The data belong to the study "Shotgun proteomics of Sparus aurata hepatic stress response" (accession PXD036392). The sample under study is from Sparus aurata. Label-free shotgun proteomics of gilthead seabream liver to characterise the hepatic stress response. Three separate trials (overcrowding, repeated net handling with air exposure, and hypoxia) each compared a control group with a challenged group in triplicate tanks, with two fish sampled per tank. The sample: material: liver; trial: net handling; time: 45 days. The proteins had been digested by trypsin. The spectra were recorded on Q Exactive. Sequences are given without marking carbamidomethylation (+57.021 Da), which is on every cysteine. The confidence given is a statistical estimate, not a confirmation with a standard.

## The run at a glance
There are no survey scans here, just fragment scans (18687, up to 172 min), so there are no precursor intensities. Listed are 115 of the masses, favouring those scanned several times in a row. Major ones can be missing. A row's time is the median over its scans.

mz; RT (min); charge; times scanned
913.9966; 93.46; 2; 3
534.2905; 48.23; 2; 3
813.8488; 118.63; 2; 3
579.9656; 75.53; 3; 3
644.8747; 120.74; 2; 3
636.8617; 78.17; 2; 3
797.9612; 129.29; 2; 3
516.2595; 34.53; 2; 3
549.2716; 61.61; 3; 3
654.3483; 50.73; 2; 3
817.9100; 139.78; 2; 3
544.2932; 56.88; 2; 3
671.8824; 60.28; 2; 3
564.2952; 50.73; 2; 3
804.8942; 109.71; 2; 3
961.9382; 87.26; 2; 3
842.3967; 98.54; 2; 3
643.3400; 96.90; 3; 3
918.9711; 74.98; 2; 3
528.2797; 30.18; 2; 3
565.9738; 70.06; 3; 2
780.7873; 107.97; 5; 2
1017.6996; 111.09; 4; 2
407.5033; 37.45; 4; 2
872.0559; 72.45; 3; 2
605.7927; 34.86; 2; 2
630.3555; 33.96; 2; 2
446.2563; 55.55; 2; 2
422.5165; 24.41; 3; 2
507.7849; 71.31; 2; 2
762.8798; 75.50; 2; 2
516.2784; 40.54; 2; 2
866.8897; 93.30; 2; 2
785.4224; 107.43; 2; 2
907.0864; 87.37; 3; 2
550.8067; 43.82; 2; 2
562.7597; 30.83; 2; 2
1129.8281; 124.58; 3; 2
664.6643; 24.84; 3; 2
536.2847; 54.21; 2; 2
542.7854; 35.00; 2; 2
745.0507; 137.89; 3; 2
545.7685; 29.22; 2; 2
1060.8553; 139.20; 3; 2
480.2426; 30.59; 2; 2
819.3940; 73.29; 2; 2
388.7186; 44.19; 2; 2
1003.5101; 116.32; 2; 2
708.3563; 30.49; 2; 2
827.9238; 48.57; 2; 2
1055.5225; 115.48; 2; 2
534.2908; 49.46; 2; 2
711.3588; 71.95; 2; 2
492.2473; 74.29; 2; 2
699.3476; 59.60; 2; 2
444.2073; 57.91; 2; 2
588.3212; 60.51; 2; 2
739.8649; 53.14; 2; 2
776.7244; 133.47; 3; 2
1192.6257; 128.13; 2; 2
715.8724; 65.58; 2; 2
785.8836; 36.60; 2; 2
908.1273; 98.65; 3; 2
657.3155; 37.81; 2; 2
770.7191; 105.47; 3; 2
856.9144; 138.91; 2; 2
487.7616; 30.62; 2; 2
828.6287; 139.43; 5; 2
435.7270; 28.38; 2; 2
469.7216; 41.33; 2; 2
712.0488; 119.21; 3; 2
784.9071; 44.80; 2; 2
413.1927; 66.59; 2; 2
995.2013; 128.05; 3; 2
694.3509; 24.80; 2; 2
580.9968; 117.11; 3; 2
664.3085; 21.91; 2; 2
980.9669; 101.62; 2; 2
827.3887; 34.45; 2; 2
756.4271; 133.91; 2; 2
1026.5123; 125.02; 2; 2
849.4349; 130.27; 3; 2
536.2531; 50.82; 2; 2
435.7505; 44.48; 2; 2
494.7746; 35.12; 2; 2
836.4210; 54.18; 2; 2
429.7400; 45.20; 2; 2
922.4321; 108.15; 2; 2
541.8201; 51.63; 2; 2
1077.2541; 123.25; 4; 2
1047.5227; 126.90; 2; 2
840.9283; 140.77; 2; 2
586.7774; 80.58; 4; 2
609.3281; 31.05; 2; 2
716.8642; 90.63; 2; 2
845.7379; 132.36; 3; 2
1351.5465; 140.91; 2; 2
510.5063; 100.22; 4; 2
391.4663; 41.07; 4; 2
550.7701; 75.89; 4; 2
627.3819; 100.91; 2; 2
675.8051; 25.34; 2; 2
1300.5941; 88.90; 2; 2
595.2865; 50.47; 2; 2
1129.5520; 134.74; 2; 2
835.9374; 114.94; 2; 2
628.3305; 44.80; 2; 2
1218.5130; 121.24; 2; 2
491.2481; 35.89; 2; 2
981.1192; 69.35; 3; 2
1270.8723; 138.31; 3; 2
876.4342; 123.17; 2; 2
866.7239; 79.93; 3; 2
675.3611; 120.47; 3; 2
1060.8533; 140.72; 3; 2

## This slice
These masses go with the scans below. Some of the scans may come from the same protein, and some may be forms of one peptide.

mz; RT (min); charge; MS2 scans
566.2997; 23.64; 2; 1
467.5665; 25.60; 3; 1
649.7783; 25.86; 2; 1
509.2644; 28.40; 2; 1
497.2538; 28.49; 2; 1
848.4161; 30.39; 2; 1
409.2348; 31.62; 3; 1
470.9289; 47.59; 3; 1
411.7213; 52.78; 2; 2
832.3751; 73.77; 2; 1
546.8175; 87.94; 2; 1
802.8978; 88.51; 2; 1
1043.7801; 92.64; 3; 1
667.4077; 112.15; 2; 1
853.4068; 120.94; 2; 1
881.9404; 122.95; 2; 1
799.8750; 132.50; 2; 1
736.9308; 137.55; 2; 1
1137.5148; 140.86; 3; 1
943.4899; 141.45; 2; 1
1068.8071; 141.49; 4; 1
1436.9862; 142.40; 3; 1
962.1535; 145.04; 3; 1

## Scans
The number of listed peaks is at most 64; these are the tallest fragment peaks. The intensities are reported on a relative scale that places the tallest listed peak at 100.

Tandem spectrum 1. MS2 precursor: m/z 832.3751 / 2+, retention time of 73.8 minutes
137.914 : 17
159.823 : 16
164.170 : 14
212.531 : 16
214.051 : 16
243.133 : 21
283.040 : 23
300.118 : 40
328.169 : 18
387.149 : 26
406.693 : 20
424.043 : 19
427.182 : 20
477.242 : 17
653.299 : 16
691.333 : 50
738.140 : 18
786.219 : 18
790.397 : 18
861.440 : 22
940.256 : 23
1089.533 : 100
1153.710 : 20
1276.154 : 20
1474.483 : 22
Ions assigned: 477.242 = y4 | 691.333 = y6 +VD | 790.397 = y7 +V | 861.440 = y8 +A | 1089.533 = y10 +PM | 300.118 = internal-PSD | 387.149 = internal-SPSD
Best candidate: MGSPSDPMAVVDSNTR
Probability: 90%
Alternative assignments: nothing close
Protein: Choline dehydrogenase (CHDH, A0A671YNX8)

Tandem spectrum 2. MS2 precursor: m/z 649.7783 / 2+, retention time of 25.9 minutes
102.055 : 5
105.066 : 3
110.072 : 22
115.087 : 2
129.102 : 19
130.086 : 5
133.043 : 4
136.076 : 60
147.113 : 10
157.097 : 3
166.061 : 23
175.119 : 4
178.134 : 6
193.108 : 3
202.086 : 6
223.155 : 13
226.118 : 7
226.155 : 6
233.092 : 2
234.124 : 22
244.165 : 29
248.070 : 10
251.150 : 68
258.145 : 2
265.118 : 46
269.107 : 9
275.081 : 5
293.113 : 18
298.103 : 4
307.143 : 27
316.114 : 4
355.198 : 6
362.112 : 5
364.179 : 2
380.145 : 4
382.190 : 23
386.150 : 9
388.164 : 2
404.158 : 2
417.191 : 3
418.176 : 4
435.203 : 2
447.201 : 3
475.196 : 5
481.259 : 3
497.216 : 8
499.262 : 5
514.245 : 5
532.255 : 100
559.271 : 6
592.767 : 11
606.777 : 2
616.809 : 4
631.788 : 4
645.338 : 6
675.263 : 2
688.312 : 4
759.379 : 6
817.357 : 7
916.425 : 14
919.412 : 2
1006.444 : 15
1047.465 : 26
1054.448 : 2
Ions assigned: 147.113 = y1 +K | 307.143 = y2 +C | 435.203 = y3 +Q | 532.255 = y4 +P | 645.338 = y5 +I | 759.379 = y6 +N | 919.412 = y7 +C | 1006.444 = y8 +S | 293.113 = b2 +YE | 380.145 = b3 +S | 129.102 = y1-H2O | 130.086 = y1-NH3 | 417.191 = y3-H2O | 418.176 = y3-NH3 | 514.245 = y4-H2O | 265.118 = a2 | 226.118 = internal-PQ | 248.070 = internal-SC | 275.081 = internal-CN | 362.112 = internal-SCN | 386.150 = internal-PQC | 388.164 = internal-CNI | 475.196 = internal-SCNI | 102.055 = immonium E | 133.043 = immonium C(cam) | 136.076 = immonium Y
Best candidate: YESCNIPQCK
Probability: 99%
Alternative assignments: nothing close
Protein: Macrophage stimulating 1 (MST1, A0A671W9Y9)
Probable co-eluting peptide: LHMVEEGEEPK, charge 2, m/z 649.31; its peaks: 244.165 = y2 | 251.150 = b2 | 382.190 = b3 | 481.259 = b4 | 559.271 = y5 | 688.312 = y6 | 817.357 = y7 | 916.425 = y8 | 1047.465 = y9 | 1054.448 = b9

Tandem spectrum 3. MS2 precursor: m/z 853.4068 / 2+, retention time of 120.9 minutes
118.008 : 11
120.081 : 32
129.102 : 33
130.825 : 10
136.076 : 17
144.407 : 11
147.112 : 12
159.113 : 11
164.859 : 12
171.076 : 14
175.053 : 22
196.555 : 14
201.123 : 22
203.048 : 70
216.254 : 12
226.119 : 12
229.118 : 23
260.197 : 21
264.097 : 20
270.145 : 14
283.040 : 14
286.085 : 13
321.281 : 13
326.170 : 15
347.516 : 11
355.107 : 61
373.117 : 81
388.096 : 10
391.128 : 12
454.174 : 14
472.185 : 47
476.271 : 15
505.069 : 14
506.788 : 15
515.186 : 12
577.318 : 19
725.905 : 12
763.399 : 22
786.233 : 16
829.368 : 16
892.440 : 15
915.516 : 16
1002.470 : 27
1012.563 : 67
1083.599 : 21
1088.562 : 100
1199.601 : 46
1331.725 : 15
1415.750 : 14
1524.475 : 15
Ions assigned: 147.112 = y1 +K | 260.197 = y2 +L | 476.271 = y4 +TD | 577.318 = y5 +T | 763.399 = y6 +W | 892.440 = y7 +E | 1088.562 = y9 +PV | 203.048 = b1 +[Acetyl]-C | 391.128 = b3 +TS | 129.102 = y1-H2O | 1199.601 = y10-NH3 | 286.085 = b2-H2O | 373.117 = b3-H2O | 472.185 = b4-H2O | 175.053 = a1 | 201.123 = internal-VE-CO | 226.119 = internal-QP | 229.118 = internal-VE | 326.170 = internal-PVE
Best candidate: [Acetyl]-CTSVQPVEWTTDLK
Probability: 99%
Alternative assignments: nothing close
Protein: Zgc:152830 (zgc:152830, A0A671U9K6)

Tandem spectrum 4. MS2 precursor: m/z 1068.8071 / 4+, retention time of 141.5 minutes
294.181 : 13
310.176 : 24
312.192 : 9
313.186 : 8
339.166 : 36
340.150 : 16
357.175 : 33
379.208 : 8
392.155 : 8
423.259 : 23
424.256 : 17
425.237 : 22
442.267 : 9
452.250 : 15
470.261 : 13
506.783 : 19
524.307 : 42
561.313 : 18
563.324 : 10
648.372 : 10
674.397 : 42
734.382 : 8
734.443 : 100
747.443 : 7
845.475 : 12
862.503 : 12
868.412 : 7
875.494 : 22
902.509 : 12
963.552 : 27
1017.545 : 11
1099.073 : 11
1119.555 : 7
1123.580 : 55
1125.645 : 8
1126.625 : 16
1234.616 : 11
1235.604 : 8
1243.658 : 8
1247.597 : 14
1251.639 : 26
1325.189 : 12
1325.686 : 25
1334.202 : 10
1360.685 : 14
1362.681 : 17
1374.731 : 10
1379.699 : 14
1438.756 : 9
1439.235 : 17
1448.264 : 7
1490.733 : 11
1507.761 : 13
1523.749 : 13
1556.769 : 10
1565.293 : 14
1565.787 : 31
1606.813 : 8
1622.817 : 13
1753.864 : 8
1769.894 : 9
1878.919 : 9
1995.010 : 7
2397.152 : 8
Ions assigned: 310.176 = y2 +YK | 423.259 = y3 +L | 524.307 = y4 +T | 734.443 = y6 +PI | 862.503 = y7 +Q | 963.552 = y8 +T | 1123.580 = y9 +C | 1251.639 = y10 +Q | 1379.699 = y11 +Q | 1507.761 = y12 +Q | 1606.813 = y13 +V | 1769.894 = y14 +Y | 1565.293 = y27^2 | 357.175 = b3 +QLD | 470.261 = b4 +I | 845.475 = y7-NH3 | 1234.616 = y10-NH3 | 1362.681 = y11-NH3 | 1490.733 = y12-NH3 | 1556.769 = y27-NH3^2 | 339.166 = b3-H2O | 340.150 = b3-NH3 | 452.250 = b4-H2O | 648.372 = b6-H2O | 747.443 = b7-H2O | 875.494 = b8-H2O | 506.783 = b9-H2O^2 | 1125.645 = b10-H2O | 1126.625 = b10-NH3 | 563.324 = b10-H2O^2 | 1243.658 = b23-NH3^2 | 1325.189 = b24-NH3^2 | 1374.731 = b25-NH3^2 | 1438.756 = b26-NH3^2 | 442.267 = a4 | 294.181 = internal-PIT-H2O | 312.192 = internal-PIT | 379.208 = internal-QHL | 424.256 = internal-PVVQ | 425.237 = internal-DIPV | 561.313 = internal-PVVQH | 674.397 = internal-PVVQHL | 1325.686 = b24-NH3^2+i | 1565.787 = y27^2+i
Best candidate: QLDIPVVQHLPGVGSNLQDHLELYVQQQCTQPITLYK
Probability: 90%
Alternative assignments: nothing close
Protein: Choline dehydrogenase (CHDH, A0A671YNX8)

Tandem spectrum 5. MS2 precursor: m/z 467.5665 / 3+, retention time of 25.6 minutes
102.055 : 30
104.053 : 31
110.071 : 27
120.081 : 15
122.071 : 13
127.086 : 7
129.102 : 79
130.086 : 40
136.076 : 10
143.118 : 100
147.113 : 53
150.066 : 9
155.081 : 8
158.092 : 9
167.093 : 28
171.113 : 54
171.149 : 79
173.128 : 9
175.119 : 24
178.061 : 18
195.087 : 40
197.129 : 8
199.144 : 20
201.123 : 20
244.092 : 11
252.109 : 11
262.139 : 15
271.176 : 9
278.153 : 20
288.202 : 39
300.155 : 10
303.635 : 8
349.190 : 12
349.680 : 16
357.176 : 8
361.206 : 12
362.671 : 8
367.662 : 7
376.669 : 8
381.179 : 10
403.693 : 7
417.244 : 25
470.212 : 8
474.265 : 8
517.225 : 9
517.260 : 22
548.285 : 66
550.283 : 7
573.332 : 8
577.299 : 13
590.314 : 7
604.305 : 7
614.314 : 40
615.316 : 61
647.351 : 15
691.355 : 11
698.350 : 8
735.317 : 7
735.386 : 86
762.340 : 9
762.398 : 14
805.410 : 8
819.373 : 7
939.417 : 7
Ions assigned: 147.113 = y1 +K | 278.153 = y2 +M | 349.190 = y3 +A | 577.299 = y5 +DI | 805.410 = y7 +DI | 195.087 = b2 +GH | 252.109 = b3 +G | 939.417 = b9 | 470.212 = b9^2 | 129.102 = y1-H2O | 130.086 = y1-NH3 | 403.693 = b8-H2O^2 | 167.093 = a2 | 300.155 = internal-DIA | 102.055 = immonium E | 104.053 = immonium M | 110.071 = immonium H
Best candidate: GHGSKEDIDIAMK
Probability: 99%
Alternative assignments: nothing close
Protein: 3-hydroxyacyl-CoA dehydrogenase (HADH, A0A671WSK9)

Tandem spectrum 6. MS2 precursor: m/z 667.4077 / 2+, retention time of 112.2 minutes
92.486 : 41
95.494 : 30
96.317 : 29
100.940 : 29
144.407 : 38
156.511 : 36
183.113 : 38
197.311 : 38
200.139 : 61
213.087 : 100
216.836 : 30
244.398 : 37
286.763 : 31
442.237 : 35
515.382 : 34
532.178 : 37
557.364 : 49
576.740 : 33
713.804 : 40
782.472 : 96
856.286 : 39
Ions assigned: 557.364 = y5 | 782.472 = y7 +PQ
Best candidate: LLPDLPQPISIK
Probability: 60%
Alternative assignments: nothing close
Protein: Renalase, FAD-dependent amine oxidase (RNLS, A0A671XG29), if the peptide is right

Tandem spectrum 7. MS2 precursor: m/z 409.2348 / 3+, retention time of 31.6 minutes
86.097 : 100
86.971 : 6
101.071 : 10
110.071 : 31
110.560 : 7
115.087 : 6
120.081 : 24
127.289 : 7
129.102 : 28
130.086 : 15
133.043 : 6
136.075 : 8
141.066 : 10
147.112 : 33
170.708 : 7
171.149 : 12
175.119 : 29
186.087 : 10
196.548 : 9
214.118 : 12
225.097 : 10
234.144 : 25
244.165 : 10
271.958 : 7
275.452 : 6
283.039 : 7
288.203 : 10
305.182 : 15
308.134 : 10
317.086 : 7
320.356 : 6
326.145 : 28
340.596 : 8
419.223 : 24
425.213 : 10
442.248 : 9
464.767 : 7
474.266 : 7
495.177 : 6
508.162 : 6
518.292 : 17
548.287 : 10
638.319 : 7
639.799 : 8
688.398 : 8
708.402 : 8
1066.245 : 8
Ions assigned: 147.112 = y1 +K | 234.144 = y2 +S | 305.182 = y3 +A | 419.223 = y4 +N | 518.292 = y5 +V | 688.398 = y7 +GL | 326.145 = b3 +TSH | 425.213 = b4 +V | 708.402 = b7 +IGL | 129.102 = y1-H2O | 130.086 = y1-NH3 | 308.134 = b3-H2O | 186.087 = internal-NA | 214.118 = internal-VN | 225.097 = internal-SH | 86.097 = immonium L/I | 110.071 = immonium H
Best candidate: TSHVIGLVNASK
Probability: 99%
Alternative assignments: nothing close
Protein: Interferon-induced protein with tetratricopeptide repeats 1-like (LOC115590993, A0A671URK2)

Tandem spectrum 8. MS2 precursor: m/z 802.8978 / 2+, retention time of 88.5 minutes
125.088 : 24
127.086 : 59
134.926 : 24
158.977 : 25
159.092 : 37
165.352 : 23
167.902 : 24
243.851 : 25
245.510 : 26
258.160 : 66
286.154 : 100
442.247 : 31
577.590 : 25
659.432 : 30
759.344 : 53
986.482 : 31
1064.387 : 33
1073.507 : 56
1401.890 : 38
Ions assigned: 759.344 = y7 | 986.482 = y9 +NI | 1073.507 = y10 +S | 286.154 = b2 +VW | 258.160 = a2 | 159.092 = immonium W
Best candidate: VWFVSNIDGTHMAK
Probability: 90%
Alternative assignments: nothing close
Protein: Glucose-6-phosphate isomerase (GPI, A0A671TGH4)

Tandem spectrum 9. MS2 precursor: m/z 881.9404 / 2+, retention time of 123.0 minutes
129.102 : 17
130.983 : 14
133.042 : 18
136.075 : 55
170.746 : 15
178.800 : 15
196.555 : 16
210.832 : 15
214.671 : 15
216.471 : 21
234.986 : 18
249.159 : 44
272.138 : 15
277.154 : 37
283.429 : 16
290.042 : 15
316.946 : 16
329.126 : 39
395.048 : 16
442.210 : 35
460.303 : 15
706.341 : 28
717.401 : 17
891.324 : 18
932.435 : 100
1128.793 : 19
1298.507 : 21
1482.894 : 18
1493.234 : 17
Ions assigned: 706.341 = y6 | 932.435 = y8 +PE | 277.154 = b2 +YI | 129.102 = y1-H2O | 249.159 = a2 | 329.126 = internal-PAC | 442.210 = internal-LPAC | 133.042 = immonium C(cam) | 136.075 = immonium Y
Best candidate: YILPACIPEPDFAEK
Probability: 60%
Alternative assignments: nothing close
Protein: coagulation factor Xa (F10, A0A671UHU0), if the peptide is right

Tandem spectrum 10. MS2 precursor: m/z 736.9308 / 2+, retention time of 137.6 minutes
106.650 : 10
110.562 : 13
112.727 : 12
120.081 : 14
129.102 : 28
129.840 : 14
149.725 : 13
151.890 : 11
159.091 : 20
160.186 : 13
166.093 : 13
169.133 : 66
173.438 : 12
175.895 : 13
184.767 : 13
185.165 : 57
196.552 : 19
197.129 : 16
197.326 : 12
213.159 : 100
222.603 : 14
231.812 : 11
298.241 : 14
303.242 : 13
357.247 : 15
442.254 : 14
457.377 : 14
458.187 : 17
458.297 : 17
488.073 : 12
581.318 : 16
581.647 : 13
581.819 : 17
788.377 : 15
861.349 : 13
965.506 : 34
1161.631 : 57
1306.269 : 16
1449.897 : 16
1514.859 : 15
Ions assigned: 357.247 = y3 +PLK | 458.297 = y4 +T | 965.506 = y8 | 1161.631 = y10 +PV | 581.318 = y10^2 | 213.159 = b2 +LV | 129.102 = y1-H2O | 185.165 = a2 | 120.081 = immonium F | 581.819 = y10^2+i
Best candidate: LVVPVSCLFTPLK
Probability: 90%
Alternative assignments: nothing close
Protein: Protein transport protein SEC23 (SEC23B, A0A671TXD4)

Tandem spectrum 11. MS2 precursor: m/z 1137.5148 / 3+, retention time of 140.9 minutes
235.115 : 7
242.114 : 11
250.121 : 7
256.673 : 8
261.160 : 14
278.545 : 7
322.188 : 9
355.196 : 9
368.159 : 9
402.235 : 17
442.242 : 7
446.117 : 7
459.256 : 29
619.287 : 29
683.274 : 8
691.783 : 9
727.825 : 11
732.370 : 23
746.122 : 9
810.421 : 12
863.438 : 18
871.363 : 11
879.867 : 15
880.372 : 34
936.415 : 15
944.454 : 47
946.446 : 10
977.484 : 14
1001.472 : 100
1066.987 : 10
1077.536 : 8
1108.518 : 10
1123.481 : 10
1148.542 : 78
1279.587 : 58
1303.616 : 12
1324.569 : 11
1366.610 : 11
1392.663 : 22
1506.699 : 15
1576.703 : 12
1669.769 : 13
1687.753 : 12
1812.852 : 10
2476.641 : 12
Ions assigned: 402.235 = y4 | 459.256 = y5 +G | 619.287 = y6 +C | 732.370 = y7 +I | 944.454 = y9 +PD | 1001.472 = y10 +G | 1148.542 = y11 +F | 1279.587 = y12 +M | 1392.663 = y13 +I | 1506.699 = y14 +N | 1669.769 = y15 +Y | 261.160 = b2 +LF | 1366.610 = b12-NH3 | 242.114 = internal-PSG | 355.196 = internal-PSGL
Best candidate: LFPSGLNQEEMHGDSVYNIMFGPDICGPGTK
Probability: 90%
Alternative assignments: nothing close
Protein: Calreticulin (CALR, A0A671VE88)

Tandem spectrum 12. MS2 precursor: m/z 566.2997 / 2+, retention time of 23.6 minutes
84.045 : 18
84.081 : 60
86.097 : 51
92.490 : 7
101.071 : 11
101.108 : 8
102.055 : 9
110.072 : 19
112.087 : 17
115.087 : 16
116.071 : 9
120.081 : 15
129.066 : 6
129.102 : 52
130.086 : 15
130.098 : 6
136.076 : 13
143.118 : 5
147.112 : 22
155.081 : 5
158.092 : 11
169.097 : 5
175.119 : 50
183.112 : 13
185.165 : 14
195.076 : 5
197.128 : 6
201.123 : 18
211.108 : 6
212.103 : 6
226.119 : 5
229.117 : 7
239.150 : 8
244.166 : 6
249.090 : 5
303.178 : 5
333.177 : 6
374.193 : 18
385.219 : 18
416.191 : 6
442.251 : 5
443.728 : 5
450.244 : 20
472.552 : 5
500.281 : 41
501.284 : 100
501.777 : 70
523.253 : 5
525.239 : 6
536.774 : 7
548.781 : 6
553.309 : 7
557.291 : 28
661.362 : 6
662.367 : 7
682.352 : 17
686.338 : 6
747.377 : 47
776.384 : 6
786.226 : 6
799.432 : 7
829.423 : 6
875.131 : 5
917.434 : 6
Ions assigned: 175.119 = y1 +R | 303.178 = y2 +Q | 450.244 = y3 +F | 747.377 = y6 +PAE | 374.193 = y6^2 | 501.777 = y8^2 +VR | 229.117 = b2 +EV | 385.219 = b3 +R | 553.309 = b5 +PA | 682.352 = b6 +E | 829.423 = b7 +F | 158.092 = y1-NH3 | 443.728 = y7-NH3^2 | 211.108 = b2-H2O | 102.055 = a1 | 201.123 = a2 | 557.291 = precursor-H2O^2 | 84.045 = immonium E-H2O | 101.071 = immonium Q | 112.087 = immonium R-NH3 | 120.081 = immonium F
Best candidate: EVRPAEFQR
Probability: 99%
Alternative assignments: nothing close
Protein: Regucalcin (RGN, A0A671YSJ5)

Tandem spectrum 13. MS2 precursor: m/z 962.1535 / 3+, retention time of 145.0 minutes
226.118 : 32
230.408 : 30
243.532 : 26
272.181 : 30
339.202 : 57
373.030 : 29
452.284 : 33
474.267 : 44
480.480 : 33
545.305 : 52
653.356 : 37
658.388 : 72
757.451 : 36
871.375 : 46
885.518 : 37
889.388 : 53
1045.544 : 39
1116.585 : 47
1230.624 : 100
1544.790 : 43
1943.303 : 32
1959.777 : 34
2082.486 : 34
Ions assigned: 474.267 = y4 | 545.305 = y5 +A | 658.388 = y6 +I | 757.451 = y7 +V | 885.518 = y8 +Q | 1045.544 = y9 +C | 1116.585 = y10 +A | 1230.624 = y11 +N | 1544.790 = y14 +SNI | 889.388 = b9 | 871.375 = b9-H2O | 226.118 = internal-PQ | 339.202 = internal-IPQ | 452.284 = internal-IPQL
Best candidate: EGTDTSQGIPQLISNINACQVIAEAVR
Probability: 90%
Alternative assignments: nothing close
Protein: T-complex protein 1 subunit eta (CCT7, A0A671TU70)

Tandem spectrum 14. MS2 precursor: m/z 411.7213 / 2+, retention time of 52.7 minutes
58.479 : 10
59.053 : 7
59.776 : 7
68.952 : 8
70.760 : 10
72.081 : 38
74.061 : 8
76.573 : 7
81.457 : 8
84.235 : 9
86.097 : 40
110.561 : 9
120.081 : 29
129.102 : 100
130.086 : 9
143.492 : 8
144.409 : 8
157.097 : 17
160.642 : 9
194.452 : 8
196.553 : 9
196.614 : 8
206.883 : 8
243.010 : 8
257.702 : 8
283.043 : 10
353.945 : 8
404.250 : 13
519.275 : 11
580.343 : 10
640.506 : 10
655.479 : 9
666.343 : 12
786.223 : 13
Ions assigned: 404.250 = y4 | 519.275 = y5 +D | 666.343 = y6 +F | 157.097 = b2 +GV | 130.086 = y1-NH3 | 129.102 = a2 | 72.081 = immonium V | 86.097 = immonium L/I | 120.081 = immonium F
Best candidate: GVFDSGLK
Probability: 90%
Alternative assignments: nothing close
Protein: Succinate--CoA ligase [GDP-forming] subunit beta, mitochondrial (SUCLG2, A0A671V0Y0)

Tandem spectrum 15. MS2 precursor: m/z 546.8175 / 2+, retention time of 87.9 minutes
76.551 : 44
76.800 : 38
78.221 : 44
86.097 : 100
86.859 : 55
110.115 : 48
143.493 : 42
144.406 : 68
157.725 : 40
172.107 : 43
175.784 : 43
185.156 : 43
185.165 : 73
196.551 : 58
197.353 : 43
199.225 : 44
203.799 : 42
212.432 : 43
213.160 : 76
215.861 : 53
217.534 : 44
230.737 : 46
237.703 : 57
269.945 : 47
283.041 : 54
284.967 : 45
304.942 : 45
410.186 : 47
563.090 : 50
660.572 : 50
Ions assigned: -
Best candidate: none found

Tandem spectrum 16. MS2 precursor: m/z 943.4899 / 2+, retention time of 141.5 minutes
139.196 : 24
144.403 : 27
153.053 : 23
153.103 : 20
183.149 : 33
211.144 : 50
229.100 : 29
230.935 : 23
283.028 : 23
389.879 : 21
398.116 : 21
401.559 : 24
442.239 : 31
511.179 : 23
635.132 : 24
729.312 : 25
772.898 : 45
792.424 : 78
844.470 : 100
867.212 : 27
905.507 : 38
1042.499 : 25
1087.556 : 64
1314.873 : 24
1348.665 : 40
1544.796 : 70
Ions assigned: 844.470 = y7 | 1087.556 = y9 +NE | 1348.665 = y11 +NF | 1544.796 = y13 +PV | 772.898 = y13^2 | 211.144 = b2 +IP | 1042.499 = b9 | 183.149 = a2 | 229.100 = internal-PM
Best candidate: IPMPVNFNEPLSMLQR
Probability: 70%
Alternative assignments: IPMPVNFNEPISMLQR [20%]
Protein: Oxysterol-binding protein (OSBP, A0A671YCF2)

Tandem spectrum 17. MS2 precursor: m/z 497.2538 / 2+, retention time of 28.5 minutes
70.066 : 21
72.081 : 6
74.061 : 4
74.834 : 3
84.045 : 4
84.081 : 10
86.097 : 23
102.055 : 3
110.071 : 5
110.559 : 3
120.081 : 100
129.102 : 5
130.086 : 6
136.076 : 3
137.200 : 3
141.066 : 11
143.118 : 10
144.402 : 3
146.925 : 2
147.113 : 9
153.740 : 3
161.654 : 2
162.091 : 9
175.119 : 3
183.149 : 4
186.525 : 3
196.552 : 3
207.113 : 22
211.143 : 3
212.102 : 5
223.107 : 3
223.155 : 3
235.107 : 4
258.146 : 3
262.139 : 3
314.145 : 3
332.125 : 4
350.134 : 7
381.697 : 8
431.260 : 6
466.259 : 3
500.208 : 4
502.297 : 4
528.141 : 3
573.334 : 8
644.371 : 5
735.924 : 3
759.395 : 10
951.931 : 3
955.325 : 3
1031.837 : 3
Ions assigned: 147.113 = y1 +K | 431.260 = y4 +NGI | 502.297 = y5 +A | 573.334 = y6 +A | 644.371 = y7 +A | 759.395 = y8 +D | 235.107 = b2 +FS | 350.134 = b3 +D | 129.102 = y1-H2O | 130.086 = y1-NH3 | 332.125 = b3-H2O | 207.113 = a2 | 314.145 = internal-AANG | 84.081 = immonium K-NH3 | 86.097 = immonium L/I | 120.081 = immonium F
Best candidate: FSDAAANGIK
Probability: 99%
Alternative assignments: nothing close
Protein: Zgc:152830 (zgc:152830, A0A671U9K6)

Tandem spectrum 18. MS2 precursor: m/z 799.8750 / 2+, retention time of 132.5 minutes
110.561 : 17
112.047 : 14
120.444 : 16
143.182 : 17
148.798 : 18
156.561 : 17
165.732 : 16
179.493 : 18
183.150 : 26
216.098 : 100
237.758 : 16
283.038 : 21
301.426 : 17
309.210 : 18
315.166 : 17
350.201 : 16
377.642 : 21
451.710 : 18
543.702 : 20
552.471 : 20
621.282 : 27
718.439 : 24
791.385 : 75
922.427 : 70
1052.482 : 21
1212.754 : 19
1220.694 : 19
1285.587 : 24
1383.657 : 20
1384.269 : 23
Ions assigned: 621.282 = y4 | 791.385 = y6 +GI | 922.427 = y7 +M | 1383.657 = y11 | 216.098 = b2 +SQ | 315.166 = b3 +V
Best candidate: SQVTNFMGIEWMR
Probability: 90%
Alternative assignments: nothing close
Protein: Glycine amidinotransferase (GATM, A0A671XX23)

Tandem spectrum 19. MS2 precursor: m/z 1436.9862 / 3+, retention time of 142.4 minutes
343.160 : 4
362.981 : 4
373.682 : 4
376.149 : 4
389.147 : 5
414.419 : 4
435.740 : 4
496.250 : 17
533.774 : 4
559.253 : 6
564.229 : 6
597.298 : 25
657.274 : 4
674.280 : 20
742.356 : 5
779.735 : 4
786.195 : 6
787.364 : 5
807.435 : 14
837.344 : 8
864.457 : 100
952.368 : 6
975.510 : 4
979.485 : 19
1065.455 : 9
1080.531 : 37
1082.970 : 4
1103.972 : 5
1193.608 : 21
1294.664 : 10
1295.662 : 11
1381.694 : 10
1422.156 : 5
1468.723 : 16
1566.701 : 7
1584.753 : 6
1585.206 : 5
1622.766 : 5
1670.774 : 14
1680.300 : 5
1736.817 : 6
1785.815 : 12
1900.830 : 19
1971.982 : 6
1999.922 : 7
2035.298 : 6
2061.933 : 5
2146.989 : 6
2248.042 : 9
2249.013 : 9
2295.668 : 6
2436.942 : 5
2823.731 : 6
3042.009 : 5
Ions assigned: 496.250 = y4 | 597.298 = y5 +T | 807.435 = y7 +PI | 864.457 = y8 +G | 979.485 = y9 +D | 1080.531 = y10 +T | 1193.608 = y11 +L | 1294.664 = y12 +T | 1381.694 = y13 +S | 1468.723 = y14 +S | 1670.774 = y16 +SD | 1785.815 = y17 +D | 1900.830 = y18 +D | 1999.922 = y19 +V | 2146.989 = y20 +F | 2248.042 = y21 +T | 1622.766 = y30^2 | 1736.817 = y32^2 +DI | 376.149 = b3 +YDP | 564.229 = b5 +ST | 837.344 = b7 +CL | 952.368 = b8 +D | 1065.455 = b9 +I | 2061.933 = b18 | 389.147 = internal-CLD | 559.253 = internal-PSTCL | 674.280 = internal-PSTCLD | 1295.662 = y12+i
Best candidate: YDPSTCLDILNNGHSFQVTFVDDSDSSTLTDGPITGTYR
Probability: 99%
Alternative assignments: nothing close
Protein: Carbonic anhydrase (LOC115570135, A0A671WE83)

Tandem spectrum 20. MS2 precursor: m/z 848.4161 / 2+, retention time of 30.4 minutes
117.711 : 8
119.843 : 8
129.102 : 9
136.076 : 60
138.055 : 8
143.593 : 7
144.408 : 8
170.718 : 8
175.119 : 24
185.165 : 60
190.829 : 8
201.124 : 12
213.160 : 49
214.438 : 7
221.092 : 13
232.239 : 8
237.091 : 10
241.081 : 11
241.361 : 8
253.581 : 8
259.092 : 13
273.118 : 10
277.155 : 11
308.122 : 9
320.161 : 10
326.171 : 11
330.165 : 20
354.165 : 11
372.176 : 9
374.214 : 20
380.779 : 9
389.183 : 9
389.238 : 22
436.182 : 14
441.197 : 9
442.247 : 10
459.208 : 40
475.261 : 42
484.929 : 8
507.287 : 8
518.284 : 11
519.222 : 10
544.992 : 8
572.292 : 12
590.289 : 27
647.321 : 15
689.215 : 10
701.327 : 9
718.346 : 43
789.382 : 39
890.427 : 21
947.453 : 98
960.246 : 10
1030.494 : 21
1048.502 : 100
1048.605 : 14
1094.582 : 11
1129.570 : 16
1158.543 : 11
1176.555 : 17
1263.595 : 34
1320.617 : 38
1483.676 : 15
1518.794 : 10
Ions assigned: 175.119 = y1 +R | 374.214 = y3 +AQ | 475.261 = y4 +T | 590.289 = y5 +D | 718.346 = y6 +Q | 789.382 = y7 +A | 890.427 = y8 +T | 947.453 = y9 +G | 1048.502 = y10 +T | 1176.555 = y11 +Q | 1263.595 = y12 +S | 1320.617 = y13 +G | 1483.676 = y14 +Y | 213.160 = b2 +VL | 701.327 = y6-NH3 | 1030.494 = y10-H2O | 1158.543 = y11-H2O | 185.165 = a2 | 221.092 = internal-YG | 273.118 = internal-GSQ | 277.155 = internal-LY | 308.122 = internal-YGS | 436.182 = internal-YGSQ | 136.076 = immonium Y
Best candidate: VLYGSQTGTAQDTAQR
Probability: 99%
Alternative assignments: nothing close
Protein: NADPH-dependent diflavin oxidoreductase 1 (NDOR1, A0A671V2E9)

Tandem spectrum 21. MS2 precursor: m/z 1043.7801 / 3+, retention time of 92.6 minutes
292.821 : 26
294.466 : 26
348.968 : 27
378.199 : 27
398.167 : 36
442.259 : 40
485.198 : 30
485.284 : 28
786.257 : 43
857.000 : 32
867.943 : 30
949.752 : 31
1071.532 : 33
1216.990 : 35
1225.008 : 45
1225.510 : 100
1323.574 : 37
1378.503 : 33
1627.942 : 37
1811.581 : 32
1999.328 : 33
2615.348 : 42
Ions assigned: 1225.008 = y19^2 | 398.167 = b4 | 485.198 = b5 +S | 1225.510 = y19^2+i
Best candidate: NPDASPVPWCYTTDTEMERENCEISK
Probability: 60%
Alternative assignments: nothing close
Protein: Macrophage stimulating 1 (MST1, A0A671W9Y9), if the peptide is right

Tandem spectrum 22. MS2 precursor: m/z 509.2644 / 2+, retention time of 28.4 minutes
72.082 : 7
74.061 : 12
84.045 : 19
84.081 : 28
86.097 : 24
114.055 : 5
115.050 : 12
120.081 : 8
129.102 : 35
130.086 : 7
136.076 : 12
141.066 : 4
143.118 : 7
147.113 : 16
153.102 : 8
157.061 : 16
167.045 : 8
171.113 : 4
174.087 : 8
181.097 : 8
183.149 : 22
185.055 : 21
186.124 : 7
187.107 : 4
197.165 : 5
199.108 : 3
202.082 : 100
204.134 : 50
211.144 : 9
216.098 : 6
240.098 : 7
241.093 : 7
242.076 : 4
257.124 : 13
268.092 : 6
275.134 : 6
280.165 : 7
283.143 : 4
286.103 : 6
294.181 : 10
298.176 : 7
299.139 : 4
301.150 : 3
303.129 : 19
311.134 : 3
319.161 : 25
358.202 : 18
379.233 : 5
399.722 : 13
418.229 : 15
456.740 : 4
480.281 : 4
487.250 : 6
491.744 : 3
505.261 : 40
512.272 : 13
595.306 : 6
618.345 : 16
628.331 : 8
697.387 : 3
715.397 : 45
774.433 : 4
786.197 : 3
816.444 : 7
Ions assigned: 147.113 = y1 +K | 204.134 = y2 +G | 319.161 = y3 +D | 418.229 = y4 +V | 505.261 = y5 +S | 618.345 = y6 +I | 715.397 = y7 +P | 358.202 = y7^2 | 816.444 = y8 +T | 202.082 = b2 +SN | 303.129 = b3 +T | 129.102 = y1-H2O | 130.086 = y1-NH3 | 186.124 = y2-H2O | 187.107 = y2-NH3 | 301.150 = y3-H2O | 487.250 = y5-H2O | 697.387 = y7-H2O | 399.722 = y8-H2O^2 | 456.740 = y9-H2O^2 | 185.055 = b2-NH3 | 286.103 = b3-NH3 | 174.087 = a2 | 275.134 = a3 | 171.113 = internal-TP-CO | 181.097 = internal-TP-H2O | 183.149 = internal-PI-CO | 199.108 = internal-TP | 211.144 = internal-PI | 216.098 = internal-NT | 280.165 = internal-PIS-H2O | 298.176 = internal-PIS | 512.272 = internal-PISVD | 72.082 = immonium V | 74.061 = immonium T | 84.081 = immonium K-NH3 | 86.097 = immonium L/I
Best candidate: SNTPISVDGK
Probability: 99%
Alternative assignments: nothing close
Protein: Glucose-6-phosphate isomerase (GPI, A0A671TGH4)

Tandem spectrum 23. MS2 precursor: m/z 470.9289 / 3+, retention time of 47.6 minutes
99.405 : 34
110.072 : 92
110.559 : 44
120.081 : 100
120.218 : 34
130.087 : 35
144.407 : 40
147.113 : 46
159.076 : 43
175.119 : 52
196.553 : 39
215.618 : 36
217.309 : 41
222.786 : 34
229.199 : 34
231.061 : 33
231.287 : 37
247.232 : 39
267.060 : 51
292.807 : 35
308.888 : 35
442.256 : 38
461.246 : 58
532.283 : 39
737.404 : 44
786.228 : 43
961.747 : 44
Ions assigned: -
Best candidate: no confident match

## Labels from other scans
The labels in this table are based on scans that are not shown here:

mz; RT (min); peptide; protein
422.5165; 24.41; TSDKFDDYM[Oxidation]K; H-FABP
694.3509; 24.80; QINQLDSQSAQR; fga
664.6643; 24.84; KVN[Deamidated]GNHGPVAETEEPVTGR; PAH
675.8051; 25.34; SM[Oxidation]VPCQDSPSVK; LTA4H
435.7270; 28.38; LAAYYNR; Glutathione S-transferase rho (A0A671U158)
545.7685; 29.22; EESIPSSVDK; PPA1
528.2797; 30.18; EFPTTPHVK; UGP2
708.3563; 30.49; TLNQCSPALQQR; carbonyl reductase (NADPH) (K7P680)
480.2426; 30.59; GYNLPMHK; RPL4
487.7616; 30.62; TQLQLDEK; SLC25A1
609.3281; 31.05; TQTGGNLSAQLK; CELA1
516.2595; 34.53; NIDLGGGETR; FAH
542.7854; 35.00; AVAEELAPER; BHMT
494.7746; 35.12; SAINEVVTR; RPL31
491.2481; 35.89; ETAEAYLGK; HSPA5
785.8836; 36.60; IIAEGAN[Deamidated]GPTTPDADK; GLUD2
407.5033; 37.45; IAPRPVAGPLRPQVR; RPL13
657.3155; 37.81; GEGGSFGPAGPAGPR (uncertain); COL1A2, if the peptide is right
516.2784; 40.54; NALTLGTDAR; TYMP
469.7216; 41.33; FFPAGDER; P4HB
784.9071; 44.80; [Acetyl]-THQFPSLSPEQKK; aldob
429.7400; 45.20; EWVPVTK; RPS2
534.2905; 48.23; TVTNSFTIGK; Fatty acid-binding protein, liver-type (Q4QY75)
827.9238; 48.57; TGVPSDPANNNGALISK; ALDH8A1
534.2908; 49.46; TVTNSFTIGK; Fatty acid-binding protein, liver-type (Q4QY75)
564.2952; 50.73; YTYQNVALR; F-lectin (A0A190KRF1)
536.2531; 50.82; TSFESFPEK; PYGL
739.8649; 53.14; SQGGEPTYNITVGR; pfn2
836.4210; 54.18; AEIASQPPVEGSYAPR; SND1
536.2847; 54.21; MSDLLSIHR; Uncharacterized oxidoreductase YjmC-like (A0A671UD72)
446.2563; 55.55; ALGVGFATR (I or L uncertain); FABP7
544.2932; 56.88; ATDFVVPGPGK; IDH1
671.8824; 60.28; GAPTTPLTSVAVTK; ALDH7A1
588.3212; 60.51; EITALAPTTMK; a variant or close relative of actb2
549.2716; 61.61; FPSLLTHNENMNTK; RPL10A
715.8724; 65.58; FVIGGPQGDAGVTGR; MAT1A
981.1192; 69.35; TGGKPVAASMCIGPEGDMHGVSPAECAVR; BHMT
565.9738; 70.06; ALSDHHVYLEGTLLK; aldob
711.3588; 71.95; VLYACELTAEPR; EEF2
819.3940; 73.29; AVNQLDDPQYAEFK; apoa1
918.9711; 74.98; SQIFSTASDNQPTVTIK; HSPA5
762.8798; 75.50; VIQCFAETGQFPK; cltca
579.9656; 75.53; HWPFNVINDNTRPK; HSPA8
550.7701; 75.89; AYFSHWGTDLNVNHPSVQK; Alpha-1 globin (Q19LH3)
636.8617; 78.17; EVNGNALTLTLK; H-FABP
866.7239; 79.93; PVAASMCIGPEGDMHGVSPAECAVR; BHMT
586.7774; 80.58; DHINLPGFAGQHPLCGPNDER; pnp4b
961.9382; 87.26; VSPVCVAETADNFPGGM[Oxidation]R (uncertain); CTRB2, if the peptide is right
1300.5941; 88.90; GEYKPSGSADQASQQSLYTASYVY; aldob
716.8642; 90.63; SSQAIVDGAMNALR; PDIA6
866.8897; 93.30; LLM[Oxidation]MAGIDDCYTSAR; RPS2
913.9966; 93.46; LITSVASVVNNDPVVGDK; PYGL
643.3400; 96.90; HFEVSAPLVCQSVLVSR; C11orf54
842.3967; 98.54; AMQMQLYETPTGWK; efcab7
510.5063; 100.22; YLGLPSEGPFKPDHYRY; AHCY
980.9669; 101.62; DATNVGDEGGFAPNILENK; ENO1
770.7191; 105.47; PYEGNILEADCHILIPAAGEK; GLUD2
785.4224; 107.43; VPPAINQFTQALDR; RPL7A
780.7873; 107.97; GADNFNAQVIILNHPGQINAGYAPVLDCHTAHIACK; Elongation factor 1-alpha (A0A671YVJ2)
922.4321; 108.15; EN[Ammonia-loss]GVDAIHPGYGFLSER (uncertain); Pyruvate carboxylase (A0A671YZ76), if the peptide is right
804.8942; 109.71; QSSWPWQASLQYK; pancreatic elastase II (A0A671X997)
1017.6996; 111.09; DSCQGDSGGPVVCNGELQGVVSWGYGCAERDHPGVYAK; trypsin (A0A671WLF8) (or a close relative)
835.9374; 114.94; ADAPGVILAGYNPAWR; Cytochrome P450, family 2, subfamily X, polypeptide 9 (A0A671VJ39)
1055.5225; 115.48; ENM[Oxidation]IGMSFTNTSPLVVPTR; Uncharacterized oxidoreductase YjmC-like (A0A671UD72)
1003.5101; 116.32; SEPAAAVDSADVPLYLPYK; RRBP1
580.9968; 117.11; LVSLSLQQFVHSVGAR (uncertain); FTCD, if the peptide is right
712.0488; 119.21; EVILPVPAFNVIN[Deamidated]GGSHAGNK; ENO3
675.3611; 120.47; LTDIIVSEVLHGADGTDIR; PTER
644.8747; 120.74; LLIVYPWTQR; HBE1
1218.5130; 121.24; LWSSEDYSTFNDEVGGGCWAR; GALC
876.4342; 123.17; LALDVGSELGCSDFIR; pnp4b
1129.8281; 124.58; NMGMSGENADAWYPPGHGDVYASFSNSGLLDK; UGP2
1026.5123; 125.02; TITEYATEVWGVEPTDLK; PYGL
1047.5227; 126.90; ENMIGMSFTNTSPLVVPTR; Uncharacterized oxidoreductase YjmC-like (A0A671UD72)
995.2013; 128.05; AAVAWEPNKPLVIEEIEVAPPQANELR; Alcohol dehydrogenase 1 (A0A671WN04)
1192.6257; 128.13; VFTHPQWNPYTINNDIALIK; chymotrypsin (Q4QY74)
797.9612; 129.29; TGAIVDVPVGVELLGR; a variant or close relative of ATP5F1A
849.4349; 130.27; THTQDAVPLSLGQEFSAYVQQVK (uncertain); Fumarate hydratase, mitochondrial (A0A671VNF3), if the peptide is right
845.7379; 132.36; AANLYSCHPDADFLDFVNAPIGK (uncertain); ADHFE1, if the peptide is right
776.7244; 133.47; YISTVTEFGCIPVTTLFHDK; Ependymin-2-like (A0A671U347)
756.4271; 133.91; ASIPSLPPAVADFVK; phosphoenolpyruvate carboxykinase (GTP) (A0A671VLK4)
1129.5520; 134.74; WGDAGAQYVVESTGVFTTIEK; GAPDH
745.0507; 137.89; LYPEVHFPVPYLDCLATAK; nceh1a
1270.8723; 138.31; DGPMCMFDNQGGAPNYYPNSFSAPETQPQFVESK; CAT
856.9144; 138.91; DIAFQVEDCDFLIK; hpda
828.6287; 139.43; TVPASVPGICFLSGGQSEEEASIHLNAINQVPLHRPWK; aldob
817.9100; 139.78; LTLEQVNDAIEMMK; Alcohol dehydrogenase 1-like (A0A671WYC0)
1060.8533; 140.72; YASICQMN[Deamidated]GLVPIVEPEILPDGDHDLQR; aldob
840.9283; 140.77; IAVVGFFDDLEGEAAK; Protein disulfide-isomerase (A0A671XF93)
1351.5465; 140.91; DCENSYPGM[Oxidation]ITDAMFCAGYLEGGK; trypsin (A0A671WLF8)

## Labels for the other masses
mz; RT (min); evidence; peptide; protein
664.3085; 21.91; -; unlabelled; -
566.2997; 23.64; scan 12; EVRPAEFQR; RGN
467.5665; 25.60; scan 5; GHGSKEDIDIAMK; HADH
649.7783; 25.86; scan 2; YESCNIPQCK; MST1
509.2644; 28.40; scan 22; SNTPISVDGK; GPI
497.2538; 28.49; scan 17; FSDAAANGIK; Zgc:152830 (A0A671U9K6)
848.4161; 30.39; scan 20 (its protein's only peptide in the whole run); VLYGSQTGTAQDTAQR; NDOR1 (rests on one peptide)
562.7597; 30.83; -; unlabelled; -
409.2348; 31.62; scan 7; TSHVIGLVNASK; Interferon-induced protein with tetratricopeptide repeats 1-like (A0A671URK2)
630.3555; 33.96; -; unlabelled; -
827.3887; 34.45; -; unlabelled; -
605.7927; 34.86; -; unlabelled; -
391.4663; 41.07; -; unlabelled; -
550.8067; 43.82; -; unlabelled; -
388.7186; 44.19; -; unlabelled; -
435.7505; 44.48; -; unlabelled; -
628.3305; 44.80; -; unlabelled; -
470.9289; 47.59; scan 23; unlabelled; -
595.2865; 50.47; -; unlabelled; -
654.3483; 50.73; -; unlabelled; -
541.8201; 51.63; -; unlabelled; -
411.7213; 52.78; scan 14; GVFDSGLK; SUCLG2
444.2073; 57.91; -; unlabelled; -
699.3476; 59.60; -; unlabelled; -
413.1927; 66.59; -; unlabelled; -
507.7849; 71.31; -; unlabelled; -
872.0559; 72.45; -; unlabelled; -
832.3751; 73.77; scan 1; MGSPSDPMAVVDSNTR; CHDH
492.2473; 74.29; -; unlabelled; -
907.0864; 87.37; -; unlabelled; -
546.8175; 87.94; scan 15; unlabelled; -
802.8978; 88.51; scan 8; VWFVSNIDGTHMAK; GPI
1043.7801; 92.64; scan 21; NPDASPVPWCYTTDTEMERENCEISK (uncertain); MST1, if the peptide is right
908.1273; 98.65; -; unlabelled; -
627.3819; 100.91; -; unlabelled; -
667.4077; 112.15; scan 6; LLPDLPQPISIK (uncertain); RNLS, if the peptide is right
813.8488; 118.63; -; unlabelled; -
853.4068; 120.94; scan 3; [Acetyl]-CTSVQPVEWTTDLK; Zgc:152830 (A0A671U9K6)
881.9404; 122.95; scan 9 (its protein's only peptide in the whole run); YILPACIPEPDFAEK (uncertain); F10, if the peptide is right (rests on one peptide)
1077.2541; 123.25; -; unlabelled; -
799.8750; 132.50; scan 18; SQVTNFMGIEWMR; GATM
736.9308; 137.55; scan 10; LVVPVSCLFTPLK; SEC23B
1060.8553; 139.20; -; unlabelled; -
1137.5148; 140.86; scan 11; LFPSGLNQEEMHGDSVYNIMFGPDICGPGTK; CALR
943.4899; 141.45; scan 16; IPMPVNFNEPLSMLQR (I or L uncertain); OSBP
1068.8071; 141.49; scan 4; QLDIPVVQHLPGVGSNLQDHLELYVQQQCTQPITLYK; CHDH
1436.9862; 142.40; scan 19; YDPSTCLDILNNGHSFQVTFVDDSDSSTLTDGPITGTYR; Carbonic anhydrase (A0A671WE83)
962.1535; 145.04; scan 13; EGTDTSQGIPQLISNINACQVIAEAVR; CCT7

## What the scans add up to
- Scans 1 and 4: 2 peptides of Choline dehydrogenase (CHDH, A0A671YNX8). These scans cover residues 406-442 and 606-621 of its 682 residues.
- Scans 3 and 17: 2 peptides of Zgc:152830 (zgc:152830, A0A671U9K6). These scans cover residues 2-15 and 88-97 of its 517 residues.
- Scans 8 and 22: 2 peptides of Glucose-6-phosphate isomerase (GPI, A0A671TGH4). These scans cover residues 104-113 and 178-191 of its 557 residues.